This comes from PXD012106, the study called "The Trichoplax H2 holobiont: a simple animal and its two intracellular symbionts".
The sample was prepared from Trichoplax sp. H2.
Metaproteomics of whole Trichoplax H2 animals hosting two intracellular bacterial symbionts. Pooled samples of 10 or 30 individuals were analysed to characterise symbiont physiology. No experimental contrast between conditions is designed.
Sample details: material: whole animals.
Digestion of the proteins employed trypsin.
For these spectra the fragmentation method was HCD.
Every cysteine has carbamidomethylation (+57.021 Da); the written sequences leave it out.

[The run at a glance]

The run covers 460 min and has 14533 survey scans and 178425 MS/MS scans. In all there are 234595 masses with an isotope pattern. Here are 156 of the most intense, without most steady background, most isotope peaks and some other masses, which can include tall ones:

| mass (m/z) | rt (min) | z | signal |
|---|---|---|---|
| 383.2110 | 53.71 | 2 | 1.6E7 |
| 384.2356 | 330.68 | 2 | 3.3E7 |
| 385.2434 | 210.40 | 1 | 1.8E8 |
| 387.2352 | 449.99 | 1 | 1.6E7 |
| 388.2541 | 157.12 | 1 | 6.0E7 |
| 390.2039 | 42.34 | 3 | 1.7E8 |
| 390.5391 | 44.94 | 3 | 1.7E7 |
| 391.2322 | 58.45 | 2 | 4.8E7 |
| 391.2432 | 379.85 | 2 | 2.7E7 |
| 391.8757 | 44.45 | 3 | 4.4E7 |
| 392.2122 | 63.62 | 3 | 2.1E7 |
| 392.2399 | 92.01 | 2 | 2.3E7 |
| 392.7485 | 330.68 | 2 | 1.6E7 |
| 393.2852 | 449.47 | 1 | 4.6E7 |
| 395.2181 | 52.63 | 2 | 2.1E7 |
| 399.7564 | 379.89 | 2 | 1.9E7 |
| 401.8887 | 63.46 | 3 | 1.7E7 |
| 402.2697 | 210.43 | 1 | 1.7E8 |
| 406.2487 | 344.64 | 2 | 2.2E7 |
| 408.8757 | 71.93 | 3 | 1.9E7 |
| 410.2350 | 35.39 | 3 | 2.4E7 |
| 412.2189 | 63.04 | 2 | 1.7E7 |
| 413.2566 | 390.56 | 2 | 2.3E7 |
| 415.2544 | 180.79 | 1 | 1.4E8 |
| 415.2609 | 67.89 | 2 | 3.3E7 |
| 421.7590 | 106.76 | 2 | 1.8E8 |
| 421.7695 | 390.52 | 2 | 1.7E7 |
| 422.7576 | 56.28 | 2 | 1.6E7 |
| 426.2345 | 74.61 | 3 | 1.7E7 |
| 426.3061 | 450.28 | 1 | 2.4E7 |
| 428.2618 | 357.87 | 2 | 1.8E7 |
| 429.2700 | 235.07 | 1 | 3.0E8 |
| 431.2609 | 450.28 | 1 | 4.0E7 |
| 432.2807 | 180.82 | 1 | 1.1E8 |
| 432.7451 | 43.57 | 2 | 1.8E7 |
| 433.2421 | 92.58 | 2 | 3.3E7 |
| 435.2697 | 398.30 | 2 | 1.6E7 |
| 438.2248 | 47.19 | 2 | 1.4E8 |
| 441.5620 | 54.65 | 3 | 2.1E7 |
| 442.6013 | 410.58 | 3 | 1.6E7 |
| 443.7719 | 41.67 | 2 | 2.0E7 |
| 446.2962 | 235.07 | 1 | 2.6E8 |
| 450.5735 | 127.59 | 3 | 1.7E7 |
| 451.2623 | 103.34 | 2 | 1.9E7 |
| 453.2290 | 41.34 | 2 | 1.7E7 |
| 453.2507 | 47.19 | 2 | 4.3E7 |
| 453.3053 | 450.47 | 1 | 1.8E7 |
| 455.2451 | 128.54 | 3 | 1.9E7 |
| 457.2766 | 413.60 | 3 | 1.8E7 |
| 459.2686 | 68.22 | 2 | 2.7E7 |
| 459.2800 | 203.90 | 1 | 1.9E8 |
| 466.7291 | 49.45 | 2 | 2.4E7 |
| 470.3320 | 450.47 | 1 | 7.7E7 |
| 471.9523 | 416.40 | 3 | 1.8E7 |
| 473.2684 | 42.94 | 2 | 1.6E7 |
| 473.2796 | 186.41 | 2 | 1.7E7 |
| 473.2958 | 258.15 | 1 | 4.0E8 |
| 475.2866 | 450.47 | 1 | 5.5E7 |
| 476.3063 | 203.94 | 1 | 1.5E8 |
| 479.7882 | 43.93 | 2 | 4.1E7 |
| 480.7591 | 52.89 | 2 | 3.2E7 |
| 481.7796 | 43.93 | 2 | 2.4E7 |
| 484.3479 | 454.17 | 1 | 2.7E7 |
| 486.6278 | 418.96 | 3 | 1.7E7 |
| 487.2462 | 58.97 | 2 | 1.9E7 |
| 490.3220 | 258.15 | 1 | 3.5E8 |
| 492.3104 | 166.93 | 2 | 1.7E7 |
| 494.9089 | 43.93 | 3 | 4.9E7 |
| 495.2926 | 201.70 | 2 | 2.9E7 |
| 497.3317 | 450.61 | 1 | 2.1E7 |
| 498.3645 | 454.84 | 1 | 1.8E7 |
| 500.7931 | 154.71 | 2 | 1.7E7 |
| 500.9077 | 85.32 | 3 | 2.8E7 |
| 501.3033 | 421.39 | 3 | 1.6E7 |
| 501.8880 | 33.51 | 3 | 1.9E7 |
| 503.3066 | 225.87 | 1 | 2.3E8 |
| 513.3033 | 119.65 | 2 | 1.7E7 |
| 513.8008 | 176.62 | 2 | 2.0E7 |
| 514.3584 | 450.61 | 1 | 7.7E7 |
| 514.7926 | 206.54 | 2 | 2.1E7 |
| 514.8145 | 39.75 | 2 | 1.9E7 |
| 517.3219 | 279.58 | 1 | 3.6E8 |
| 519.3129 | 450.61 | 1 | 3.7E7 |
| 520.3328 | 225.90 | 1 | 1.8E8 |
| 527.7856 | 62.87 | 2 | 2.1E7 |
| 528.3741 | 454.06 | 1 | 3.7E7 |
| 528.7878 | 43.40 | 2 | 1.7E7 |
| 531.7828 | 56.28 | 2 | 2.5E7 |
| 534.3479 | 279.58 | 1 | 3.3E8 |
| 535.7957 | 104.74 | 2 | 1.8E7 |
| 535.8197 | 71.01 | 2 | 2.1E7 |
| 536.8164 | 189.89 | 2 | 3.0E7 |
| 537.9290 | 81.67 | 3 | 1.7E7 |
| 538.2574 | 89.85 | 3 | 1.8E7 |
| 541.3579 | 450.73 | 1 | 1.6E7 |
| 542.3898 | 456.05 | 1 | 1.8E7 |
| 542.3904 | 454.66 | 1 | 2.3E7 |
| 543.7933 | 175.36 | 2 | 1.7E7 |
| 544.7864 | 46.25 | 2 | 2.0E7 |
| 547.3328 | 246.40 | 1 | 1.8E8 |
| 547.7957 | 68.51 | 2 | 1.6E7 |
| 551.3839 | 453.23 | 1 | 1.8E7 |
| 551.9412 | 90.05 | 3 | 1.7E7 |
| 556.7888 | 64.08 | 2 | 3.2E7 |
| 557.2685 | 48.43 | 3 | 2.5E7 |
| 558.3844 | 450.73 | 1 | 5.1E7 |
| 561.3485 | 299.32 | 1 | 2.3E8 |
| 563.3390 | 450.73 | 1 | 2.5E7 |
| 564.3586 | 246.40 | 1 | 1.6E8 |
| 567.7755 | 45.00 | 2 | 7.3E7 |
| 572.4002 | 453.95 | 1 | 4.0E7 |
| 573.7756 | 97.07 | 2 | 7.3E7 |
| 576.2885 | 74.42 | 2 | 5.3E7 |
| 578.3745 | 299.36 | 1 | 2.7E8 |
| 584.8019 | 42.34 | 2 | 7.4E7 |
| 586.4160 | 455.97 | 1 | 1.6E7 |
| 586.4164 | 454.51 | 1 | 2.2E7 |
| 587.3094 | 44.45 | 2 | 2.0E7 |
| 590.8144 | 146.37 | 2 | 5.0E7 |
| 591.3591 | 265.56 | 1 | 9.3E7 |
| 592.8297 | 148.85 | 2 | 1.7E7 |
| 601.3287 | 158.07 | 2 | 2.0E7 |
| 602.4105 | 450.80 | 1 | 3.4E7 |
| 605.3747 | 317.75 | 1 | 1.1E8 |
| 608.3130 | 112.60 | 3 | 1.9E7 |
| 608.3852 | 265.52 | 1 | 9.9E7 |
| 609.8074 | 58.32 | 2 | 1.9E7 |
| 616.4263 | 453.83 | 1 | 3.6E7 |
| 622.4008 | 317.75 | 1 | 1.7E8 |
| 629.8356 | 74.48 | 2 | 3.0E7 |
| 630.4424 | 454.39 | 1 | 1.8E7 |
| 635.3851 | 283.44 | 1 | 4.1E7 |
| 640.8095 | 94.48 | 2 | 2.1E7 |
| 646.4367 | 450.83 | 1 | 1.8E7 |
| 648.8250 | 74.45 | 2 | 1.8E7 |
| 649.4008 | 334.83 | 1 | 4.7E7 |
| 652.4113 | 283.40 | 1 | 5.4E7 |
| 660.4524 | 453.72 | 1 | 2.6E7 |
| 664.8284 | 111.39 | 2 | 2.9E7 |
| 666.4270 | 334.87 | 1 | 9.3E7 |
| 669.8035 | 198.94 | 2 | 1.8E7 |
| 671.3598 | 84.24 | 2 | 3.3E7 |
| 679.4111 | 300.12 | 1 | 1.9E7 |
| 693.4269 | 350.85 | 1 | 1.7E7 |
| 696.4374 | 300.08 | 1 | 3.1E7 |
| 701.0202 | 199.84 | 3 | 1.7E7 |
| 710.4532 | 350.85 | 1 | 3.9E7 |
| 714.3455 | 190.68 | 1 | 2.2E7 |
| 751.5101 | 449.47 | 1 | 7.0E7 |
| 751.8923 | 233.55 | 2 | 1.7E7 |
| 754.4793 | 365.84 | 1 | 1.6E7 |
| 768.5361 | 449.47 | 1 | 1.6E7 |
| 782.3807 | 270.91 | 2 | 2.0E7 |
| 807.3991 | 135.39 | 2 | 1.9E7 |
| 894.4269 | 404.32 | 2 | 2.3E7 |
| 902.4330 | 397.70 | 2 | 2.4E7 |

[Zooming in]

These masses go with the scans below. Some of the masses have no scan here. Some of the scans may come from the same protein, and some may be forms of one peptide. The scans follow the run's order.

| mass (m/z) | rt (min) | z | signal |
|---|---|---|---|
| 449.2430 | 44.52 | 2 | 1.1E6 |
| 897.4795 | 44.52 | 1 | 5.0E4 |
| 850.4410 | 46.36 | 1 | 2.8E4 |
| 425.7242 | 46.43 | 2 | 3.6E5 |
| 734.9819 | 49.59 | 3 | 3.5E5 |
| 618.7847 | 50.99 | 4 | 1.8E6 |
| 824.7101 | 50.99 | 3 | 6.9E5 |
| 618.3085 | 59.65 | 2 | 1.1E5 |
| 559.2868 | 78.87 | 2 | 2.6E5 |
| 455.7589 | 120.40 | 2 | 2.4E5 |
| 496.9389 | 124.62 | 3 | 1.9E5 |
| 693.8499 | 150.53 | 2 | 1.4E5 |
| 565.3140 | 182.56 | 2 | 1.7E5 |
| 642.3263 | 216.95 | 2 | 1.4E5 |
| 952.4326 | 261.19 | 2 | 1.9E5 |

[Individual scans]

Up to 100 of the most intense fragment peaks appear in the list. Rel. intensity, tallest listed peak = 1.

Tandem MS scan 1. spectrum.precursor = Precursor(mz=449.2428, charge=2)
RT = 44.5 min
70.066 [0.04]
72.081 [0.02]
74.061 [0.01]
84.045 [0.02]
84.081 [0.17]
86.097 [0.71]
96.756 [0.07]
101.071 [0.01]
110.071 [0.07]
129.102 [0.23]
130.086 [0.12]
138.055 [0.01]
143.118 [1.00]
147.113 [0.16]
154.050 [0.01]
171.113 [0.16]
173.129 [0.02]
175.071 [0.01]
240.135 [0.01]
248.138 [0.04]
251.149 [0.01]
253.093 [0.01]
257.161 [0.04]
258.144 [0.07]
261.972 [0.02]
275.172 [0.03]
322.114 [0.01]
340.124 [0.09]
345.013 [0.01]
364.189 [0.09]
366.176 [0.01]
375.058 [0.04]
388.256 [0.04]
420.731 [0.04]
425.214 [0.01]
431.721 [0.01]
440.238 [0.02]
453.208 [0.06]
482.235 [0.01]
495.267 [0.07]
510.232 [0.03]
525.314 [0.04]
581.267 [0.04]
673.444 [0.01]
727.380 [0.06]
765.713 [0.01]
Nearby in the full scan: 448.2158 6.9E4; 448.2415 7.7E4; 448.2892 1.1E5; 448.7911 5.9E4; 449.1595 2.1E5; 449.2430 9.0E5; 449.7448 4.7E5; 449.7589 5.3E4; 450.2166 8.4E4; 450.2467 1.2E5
Top candidate: GLSDHIQK
Estimated confidence: almost certain, 99%
Identified fragments: 143.118 = a2, 86.097 = immonium L/I, 129.102 = y1-H2O, 84.081 = immonium K-NH3, 147.113 = y1, 171.113 = b2, 130.086 = y1-NH3, 364.189 = y6++, 340.124 = SDH internal, 110.071 = immonium H, 258.144 = b3, 453.208 = LSDH internal, 727.380 = y6, 388.256 = y3, 420.731 = y7++, 525.314 = y4, 257.161 = y2-H2O, 275.172 = y2, 510.232 = b5, 440.238 = precursor-H2O++, 84.045 = immonium Q-NH3, 322.114 = SDH-H2O internal, 251.149 = HI internal, 366.176 = DHI internal, 253.093 = DH internal, 240.135 = b3-H2O, 101.071 = immonium Q, 482.235 = a5

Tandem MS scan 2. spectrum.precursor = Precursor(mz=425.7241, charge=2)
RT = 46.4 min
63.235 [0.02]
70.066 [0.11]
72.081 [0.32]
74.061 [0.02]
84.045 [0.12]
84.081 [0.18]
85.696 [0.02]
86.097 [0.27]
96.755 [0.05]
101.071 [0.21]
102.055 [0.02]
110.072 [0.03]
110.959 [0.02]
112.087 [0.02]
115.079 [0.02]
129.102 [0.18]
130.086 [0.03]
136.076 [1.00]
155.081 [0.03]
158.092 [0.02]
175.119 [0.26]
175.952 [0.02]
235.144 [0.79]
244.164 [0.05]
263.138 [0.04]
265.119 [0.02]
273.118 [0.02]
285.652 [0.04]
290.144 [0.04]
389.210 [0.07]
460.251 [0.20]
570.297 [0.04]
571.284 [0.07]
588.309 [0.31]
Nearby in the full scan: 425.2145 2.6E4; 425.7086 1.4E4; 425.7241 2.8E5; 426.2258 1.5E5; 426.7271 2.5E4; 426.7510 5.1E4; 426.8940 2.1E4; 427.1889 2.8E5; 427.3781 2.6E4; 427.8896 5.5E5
Top candidate: YVQAVDR
Estimated confidence: almost certain, 99%
Identified fragments: 136.076 = immonium Y, 235.144 = a2, 72.081 = immonium V, 588.309 = y5, 175.119 = y1, 101.071 = immonium Q, 460.251 = y4, 84.045 = immonium Q-NH3, 389.210 = y3, 571.284 = y5-NH3, 263.138 = b2, 285.652 = y5-H2O++, 570.297 = y5-H2O, 290.144 = y2, 273.118 = y2-NH3, 158.092 = y1-NH3, 112.087 = immonium R-NH3

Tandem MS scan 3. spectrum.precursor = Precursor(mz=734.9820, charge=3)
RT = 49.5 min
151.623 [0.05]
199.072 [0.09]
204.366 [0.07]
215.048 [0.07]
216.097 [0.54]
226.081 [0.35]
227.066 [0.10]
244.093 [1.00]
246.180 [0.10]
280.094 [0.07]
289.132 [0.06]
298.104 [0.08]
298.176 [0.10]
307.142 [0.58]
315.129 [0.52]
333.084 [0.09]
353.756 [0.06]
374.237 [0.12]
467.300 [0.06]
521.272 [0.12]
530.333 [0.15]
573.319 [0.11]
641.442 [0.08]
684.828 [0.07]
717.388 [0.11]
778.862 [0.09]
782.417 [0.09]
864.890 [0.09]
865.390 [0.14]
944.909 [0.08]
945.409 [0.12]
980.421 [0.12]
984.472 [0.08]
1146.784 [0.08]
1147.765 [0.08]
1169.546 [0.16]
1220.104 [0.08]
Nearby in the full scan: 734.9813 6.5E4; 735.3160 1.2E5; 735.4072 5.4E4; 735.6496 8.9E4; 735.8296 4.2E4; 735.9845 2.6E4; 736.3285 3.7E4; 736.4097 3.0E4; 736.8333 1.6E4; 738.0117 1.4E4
Top candidate: NEACGDSTAQGQDSHDGVGAVK
Estimated confidence: almost certain, 99%
Identified fragments: 244.093 = b2, 216.097 = a2, 315.129 = b3, 226.081 = b2-H2O, 1169.546 = y12, 530.333 = y6, 865.390 = y18++ isotope, 980.421 = y20++, 374.237 = y4, 945.409 = y19++ isotope, 246.180 = y2, 227.066 = b2-NH3, 782.417 = y8, 778.862 = y16++, 864.890 = y18++, 333.084 = CGD internal, 944.909 = y19++, 298.104 = b3-NH3, 984.472 = y10, 684.828 = y14++

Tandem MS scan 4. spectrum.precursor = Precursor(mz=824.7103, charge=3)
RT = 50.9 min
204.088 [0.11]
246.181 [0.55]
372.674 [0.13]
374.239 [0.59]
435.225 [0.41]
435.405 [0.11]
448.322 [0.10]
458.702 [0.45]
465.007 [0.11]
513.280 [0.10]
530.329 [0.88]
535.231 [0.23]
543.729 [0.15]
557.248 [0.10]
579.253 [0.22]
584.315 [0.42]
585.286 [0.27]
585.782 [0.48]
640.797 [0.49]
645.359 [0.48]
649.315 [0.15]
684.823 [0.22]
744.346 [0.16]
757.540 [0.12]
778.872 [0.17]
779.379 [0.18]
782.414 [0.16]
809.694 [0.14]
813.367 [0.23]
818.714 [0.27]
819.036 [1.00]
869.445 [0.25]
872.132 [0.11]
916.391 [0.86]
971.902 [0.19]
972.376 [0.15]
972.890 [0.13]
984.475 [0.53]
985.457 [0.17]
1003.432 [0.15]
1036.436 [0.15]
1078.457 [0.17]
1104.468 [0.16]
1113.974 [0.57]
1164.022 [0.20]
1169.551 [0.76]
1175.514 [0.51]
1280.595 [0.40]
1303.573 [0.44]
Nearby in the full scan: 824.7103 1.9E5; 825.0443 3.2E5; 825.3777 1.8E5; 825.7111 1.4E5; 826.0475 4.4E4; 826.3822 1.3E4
Compared with scan 3, the neutral mass is about 269.18 Da heavier. The peaks in common include that scan's y2, y4, y6, y8, y10, y12, y14++ and y16++. Shifted by that mass: scan 3's b2 to 513.280 (b4 here), b3 to 584.315 (b5 here).
Top candidate: LRNEACGDSTAQGQDSHDGVGAVK
Estimated confidence: almost certain, 99%
Identified fragments: 819.036 = precursor-NH3+++, 530.329 = y6, 916.391 = b8, 1169.551 = y12, 374.239 = y4, 1113.974 = b22++, 246.181 = y2, 984.475 = y10, 1175.514 = b11, 640.797 = y13-NH3++, 645.359 = y7, 458.702 = b8++, 1303.573 = b12, 584.315 = b5, 435.225 = y9++, 1280.595 = y13-NH3, 585.286 = y12++, 818.714 = precursor-H2O+++, 869.445 = y9, 579.253 = b11-H2O++, 684.823 = y14++, 971.902 = b18++, 779.379 = y16++ isotope, 778.872 = y16++, 1078.457 = b21++, 782.414 = y8, 1104.468 = b10, 744.346 = b6, 1003.432 = b9, 649.315 = y13++, 543.729 = b10-H2O++, 1036.436 = y21-NH3++, 372.674 = b6++, 513.280 = b4

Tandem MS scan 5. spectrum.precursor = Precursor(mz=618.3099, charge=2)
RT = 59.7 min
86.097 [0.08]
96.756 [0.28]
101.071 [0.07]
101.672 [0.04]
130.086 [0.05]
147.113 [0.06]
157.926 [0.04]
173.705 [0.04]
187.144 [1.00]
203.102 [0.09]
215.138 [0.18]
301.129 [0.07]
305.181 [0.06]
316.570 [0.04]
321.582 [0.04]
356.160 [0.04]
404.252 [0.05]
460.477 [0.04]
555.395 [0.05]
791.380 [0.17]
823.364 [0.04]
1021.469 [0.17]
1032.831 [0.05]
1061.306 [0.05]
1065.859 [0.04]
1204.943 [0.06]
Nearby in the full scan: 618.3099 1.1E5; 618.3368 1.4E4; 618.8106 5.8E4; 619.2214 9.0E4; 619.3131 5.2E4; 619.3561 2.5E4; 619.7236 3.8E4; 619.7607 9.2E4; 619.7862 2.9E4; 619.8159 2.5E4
Top candidate: TLTENSADVSAK
Estimated confidence: highly likely, 90%
Identified fragments: 187.144 = a2, 215.138 = b2, 791.380 = y8, 1021.469 = y10, 86.097 = immonium L/I, 147.113 = y1, 305.181 = y3, 404.252 = y4, 130.086 = y1-NH3

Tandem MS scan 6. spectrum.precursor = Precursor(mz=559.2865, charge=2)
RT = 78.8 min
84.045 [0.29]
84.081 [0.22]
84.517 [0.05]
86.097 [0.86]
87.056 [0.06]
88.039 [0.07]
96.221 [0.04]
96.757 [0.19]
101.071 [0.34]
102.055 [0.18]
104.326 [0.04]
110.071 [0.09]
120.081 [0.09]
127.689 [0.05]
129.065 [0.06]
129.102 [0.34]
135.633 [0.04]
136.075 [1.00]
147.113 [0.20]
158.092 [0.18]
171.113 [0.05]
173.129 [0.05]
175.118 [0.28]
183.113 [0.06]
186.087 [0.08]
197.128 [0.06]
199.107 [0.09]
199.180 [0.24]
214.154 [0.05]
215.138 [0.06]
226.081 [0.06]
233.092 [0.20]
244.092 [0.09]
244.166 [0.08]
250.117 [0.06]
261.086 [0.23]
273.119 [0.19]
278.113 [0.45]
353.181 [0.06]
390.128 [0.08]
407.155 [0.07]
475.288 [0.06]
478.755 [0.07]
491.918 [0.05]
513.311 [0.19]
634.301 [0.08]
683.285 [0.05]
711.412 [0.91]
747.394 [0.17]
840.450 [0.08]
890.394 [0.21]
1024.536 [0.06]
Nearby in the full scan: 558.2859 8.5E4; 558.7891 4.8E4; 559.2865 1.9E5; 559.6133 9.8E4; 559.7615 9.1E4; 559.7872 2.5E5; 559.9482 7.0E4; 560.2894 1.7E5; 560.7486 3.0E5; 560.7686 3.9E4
Top candidate: YNEPTPIQR
Estimated confidence: highly likely, 95%
Identified fragments: 136.075 = immonium Y, 711.412 = y6, 86.097 = immonium L/I, 278.113 = b2, 101.071 = immonium Q, 84.045 = immonium E-H2O, 175.118 = y1, 261.086 = b2-NH3, 513.311 = y4, 102.055 = immonium E, 158.092 = y1-NH3, 199.107 = PT internal, 244.092 = NE internal, 390.128 = b3-NH3, 840.450 = y7, 407.155 = b3, 87.056 = immonium N, 226.081 = NE-H2O internal, 250.117 = a2, 171.113 = PT-CO internal

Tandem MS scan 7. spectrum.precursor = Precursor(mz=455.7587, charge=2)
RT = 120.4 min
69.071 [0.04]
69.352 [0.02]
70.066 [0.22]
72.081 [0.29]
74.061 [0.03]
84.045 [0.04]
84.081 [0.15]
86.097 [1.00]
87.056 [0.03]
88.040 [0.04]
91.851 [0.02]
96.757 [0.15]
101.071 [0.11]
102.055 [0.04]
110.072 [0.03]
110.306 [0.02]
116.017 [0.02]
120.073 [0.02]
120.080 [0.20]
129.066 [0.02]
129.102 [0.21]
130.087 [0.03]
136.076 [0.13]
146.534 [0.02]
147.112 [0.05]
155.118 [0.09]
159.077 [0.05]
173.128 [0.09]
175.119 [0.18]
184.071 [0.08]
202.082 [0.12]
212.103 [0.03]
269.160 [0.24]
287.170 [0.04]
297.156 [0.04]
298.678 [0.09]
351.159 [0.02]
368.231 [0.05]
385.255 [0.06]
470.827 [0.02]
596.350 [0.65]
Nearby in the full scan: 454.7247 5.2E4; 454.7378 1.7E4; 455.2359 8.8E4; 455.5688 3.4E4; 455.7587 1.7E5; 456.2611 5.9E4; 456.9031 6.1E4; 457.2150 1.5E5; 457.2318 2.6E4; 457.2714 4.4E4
Top candidate: GGSIPNPLR
Estimated confidence: highly likely, 90%
Identified fragments: 86.097 = immonium L/I, 596.350 = y5, 70.066 = immonium P, 175.119 = y1, 202.082 = b3, 298.678 = y5++, 184.071 = b3-H2O, 385.255 = y3, 368.231 = y3-NH3, 297.156 = b4-H2O, 212.103 = PN internal, 87.056 = a2

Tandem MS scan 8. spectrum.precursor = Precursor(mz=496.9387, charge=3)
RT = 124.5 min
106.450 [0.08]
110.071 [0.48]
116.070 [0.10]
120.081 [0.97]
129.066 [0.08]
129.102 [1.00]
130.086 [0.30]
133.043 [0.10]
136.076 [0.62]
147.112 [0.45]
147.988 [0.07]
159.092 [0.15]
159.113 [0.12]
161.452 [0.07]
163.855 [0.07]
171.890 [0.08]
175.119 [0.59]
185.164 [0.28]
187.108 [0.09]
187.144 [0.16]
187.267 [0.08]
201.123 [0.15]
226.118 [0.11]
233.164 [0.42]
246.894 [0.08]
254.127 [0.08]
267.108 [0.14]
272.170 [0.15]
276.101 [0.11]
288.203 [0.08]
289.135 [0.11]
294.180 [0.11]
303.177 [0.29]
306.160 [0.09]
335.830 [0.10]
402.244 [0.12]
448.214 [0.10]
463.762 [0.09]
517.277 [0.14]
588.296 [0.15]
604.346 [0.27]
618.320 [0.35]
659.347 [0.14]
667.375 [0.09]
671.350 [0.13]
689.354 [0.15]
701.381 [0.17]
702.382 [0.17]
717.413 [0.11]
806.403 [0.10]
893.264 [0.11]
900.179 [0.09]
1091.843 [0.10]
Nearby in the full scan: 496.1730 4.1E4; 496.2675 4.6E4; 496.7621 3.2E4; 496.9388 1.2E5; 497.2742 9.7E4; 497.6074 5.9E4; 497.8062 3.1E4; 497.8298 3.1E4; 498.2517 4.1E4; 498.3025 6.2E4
Top candidate: SGSKDILVATDVAGR
Estimated confidence: almost certain, 99%
Identified fragments: 175.119 = y1, 618.320 = y6, 303.177 = y3, 701.381 = b7, 588.296 = b6, 689.354 = y7, 517.277 = y5, 671.350 = y7-H2O, 402.244 = y4

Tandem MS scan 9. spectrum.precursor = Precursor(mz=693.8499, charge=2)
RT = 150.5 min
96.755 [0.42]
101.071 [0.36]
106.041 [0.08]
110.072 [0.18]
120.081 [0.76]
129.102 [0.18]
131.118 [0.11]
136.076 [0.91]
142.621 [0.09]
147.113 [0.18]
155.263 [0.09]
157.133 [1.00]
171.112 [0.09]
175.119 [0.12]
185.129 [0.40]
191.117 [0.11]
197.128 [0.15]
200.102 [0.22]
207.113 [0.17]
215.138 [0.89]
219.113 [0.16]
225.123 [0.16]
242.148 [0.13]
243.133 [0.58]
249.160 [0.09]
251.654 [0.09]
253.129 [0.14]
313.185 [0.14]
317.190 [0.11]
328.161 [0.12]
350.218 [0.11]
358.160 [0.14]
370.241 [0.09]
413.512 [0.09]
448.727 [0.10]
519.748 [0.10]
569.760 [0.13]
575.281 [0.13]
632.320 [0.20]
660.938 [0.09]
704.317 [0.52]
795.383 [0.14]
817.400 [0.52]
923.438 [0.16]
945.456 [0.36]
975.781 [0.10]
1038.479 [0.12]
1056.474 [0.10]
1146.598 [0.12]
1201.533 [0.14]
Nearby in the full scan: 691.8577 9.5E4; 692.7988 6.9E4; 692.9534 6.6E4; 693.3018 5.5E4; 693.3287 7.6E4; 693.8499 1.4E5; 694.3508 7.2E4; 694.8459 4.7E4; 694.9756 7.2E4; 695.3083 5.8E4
Top candidate: ELAQQIEEEAAR
Estimated confidence: almost certain, 99%
Identified fragments: 215.138 = a2, 243.133 = b2, 817.400 = y7, 704.317 = y6, 101.071 = immonium Q, 945.456 = y8, 225.123 = b2-H2O, 923.438 = b8-H2O, 313.185 = LAQ internal, 795.383 = b7-NH3, 575.281 = y5, 175.119 = y1, 328.161 = AQQ internal, 317.190 = y3, 1056.474 = y9-NH3

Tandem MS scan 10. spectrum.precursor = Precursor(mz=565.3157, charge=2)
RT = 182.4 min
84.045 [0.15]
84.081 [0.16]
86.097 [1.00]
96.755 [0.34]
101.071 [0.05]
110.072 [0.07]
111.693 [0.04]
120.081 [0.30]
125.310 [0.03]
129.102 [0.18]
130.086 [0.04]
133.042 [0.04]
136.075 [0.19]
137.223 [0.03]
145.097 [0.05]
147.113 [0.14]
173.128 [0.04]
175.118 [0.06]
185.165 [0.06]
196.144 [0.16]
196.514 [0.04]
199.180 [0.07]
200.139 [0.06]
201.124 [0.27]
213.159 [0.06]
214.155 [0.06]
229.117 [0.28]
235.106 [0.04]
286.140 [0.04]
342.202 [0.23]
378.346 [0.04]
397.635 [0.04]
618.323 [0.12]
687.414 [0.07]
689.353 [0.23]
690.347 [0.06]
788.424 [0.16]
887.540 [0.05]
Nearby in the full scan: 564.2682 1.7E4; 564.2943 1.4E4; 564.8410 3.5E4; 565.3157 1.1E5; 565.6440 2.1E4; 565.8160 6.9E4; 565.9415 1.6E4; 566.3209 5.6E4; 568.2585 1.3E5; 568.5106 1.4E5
Relative to scan 8, the neutral mass is about 359.18 Da lighter. Recurring here: scan 8's y1, y6 and y7. Moved by the same mass: scan 8's b6 to 229.117 (b2 here), b7 to 342.202 (b3 here).
Top candidate: DILVATDVAGR
Estimated confidence: almost certain, 98%
Identified fragments: 86.097 = immonium L/I, 229.117 = b2, 201.124 = a2, 689.353 = y7, 342.202 = b3, 788.424 = y8, 618.323 = y6, 185.165 = LV-CO internal, 175.118 = y1, 213.159 = LV internal, 286.140 = DVA internal

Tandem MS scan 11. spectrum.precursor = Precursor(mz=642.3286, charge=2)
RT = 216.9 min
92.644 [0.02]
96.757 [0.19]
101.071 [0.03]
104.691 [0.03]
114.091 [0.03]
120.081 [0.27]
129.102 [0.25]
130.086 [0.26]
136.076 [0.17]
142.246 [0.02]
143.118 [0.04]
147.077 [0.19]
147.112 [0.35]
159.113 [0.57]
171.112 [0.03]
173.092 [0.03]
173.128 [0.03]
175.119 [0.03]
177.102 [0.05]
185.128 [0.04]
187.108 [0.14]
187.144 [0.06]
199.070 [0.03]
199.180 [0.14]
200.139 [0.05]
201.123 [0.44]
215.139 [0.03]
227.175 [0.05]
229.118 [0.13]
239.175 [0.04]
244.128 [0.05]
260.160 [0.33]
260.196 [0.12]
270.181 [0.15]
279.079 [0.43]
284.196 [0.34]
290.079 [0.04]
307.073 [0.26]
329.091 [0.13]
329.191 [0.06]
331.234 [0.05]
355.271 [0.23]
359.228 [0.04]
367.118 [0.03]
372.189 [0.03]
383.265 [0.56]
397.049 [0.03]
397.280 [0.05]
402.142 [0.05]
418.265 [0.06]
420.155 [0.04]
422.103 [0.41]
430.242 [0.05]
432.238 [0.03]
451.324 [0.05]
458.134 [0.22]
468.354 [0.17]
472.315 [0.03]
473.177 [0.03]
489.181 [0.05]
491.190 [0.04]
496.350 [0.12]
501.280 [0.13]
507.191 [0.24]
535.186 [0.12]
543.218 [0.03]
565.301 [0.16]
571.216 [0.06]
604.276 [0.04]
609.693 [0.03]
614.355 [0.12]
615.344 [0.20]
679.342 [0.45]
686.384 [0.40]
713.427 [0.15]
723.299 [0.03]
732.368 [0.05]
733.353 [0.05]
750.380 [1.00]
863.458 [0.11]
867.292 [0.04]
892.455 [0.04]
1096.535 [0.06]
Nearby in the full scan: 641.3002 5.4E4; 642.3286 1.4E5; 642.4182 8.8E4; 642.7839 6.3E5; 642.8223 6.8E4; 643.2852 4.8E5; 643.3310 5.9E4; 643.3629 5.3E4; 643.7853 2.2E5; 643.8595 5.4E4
Top candidate: [Gln->pyro-Glu]-QGCEIVIATPGR
Estimated confidence: highly likely, 90%
Identified fragments: 458.134 = b4, 713.427 = y7, 501.280 = y5, 329.091 = b3, 614.355 = y6, 329.191 = y3, 571.216 = b5, 430.242 = y4, 175.119 = y1, 543.218 = a5, 101.071 = immonium Q

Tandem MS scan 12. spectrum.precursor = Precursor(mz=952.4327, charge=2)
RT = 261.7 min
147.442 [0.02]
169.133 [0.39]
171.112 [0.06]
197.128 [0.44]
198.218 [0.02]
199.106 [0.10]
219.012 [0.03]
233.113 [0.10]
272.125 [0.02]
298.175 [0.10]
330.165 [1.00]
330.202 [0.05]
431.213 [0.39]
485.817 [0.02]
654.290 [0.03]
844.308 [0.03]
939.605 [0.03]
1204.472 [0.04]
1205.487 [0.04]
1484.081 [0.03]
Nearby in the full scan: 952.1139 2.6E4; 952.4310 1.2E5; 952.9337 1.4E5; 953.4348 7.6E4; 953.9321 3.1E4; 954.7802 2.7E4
Top candidate: GVDECSIENEAVAVTPVD
Estimated confidence: highly likely, 90%
Identified fragments: 330.165 = y3, 197.128 = PV internal, 431.213 = y4, 169.133 = PV-CO internal, 298.175 = VTP internal, 233.113 = y2, 199.106 = TP internal, 171.112 = AV internal, 1204.472 = b11, 272.125 = b3

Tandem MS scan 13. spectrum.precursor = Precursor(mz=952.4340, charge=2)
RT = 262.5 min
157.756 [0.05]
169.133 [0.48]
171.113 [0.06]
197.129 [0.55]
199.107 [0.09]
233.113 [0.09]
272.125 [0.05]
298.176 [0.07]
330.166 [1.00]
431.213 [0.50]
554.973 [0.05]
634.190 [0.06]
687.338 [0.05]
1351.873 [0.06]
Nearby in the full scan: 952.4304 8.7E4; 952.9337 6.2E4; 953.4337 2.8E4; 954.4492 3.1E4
The same precursor as scan 12. Recurring here: scan 12's b3, y2, y3 and y4.
Top candidate: GVDECSIENEAVAVTPVD
Estimated confidence: about even, 60%
Identified fragments: 330.166 = y3, 197.129 = PV internal, 431.213 = y4, 169.133 = PV-CO internal, 199.107 = TP internal, 233.113 = y2, 298.176 = VTP internal, 171.113 = AV internal, 272.125 = b3

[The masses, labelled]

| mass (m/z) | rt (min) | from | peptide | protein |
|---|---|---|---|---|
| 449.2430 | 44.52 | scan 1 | GLSDHIQK | CARD domain-containing protein (B3S613) |
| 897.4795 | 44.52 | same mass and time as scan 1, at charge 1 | GLSDHIQK | CARD domain-containing protein (B3S613) |
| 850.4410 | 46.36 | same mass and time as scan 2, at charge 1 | YVQAVDR | alpha-1,2-Mannosidase (B3RY16) |
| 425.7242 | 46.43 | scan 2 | YVQAVDR | alpha-1,2-Mannosidase (B3RY16) |
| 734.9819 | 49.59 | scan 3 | NEACGDSTAQGQDSHDGVGAVK | CARD domain-containing protein (B3S613) |
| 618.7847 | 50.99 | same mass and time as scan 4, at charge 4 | LRNEACGDSTAQGQDSHDGVGAVK | CARD domain-containing protein (B3S613) |
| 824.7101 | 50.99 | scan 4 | LRNEACGDSTAQGQDSHDGVGAVK | CARD domain-containing protein (B3S613) |
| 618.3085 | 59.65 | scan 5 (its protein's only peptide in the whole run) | TLTENSADVSAK | C2H2-type domain-containing protein (B3RZ36) (rests on one peptide) |
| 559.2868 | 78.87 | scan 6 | YNEPTPIQR | Probable ATP-dependent RNA helicase DDX23 (B3RQJ1) |
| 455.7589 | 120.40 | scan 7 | GGSIPNPLR | Probable ATP-dependent RNA helicase DDX23 (B3RQJ1) |
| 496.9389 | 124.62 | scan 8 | SGSKDILVATDVAGR | Probable ATP-dependent RNA helicase DDX23 (B3RQJ1) |
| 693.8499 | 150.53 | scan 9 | ELAQQIEEEAAR | Probable ATP-dependent RNA helicase DDX23 (B3RQJ1) |
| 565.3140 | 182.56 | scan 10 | DILVATDVAGR | Probable ATP-dependent RNA helicase DDX23 (B3RQJ1) |
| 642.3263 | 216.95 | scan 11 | [Gln->pyro-Glu]-QGCEIVIATPGR | Probable ATP-dependent RNA helicase DDX23 (B3RQJ1) |
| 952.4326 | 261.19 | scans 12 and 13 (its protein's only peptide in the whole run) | GVDECSIENEAVAVTPVD | Dipeptidyl peptidase 1 (B3S1V6) (rests on one peptide) |

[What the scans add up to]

- Scans 1, 3 and 4: 3 peptides of CARD domain-containing protein (TRIADDRAFT_59574, B3S613, Trichoplax adhaerens). These scans cover residues 2-9 and 92-115 of its 122 residues.
- Scans 6, 7, 8, 9, 10 and 11: 6 peptides of Probable ATP-dependent RNA helicase DDX23 (TRIADDRAFT_50105, B3RQJ1, Trichoplax adhaerens). These scans cover residues 285-293, 313-321, 381-392, 419-430 and 613-627 of its 722 residues.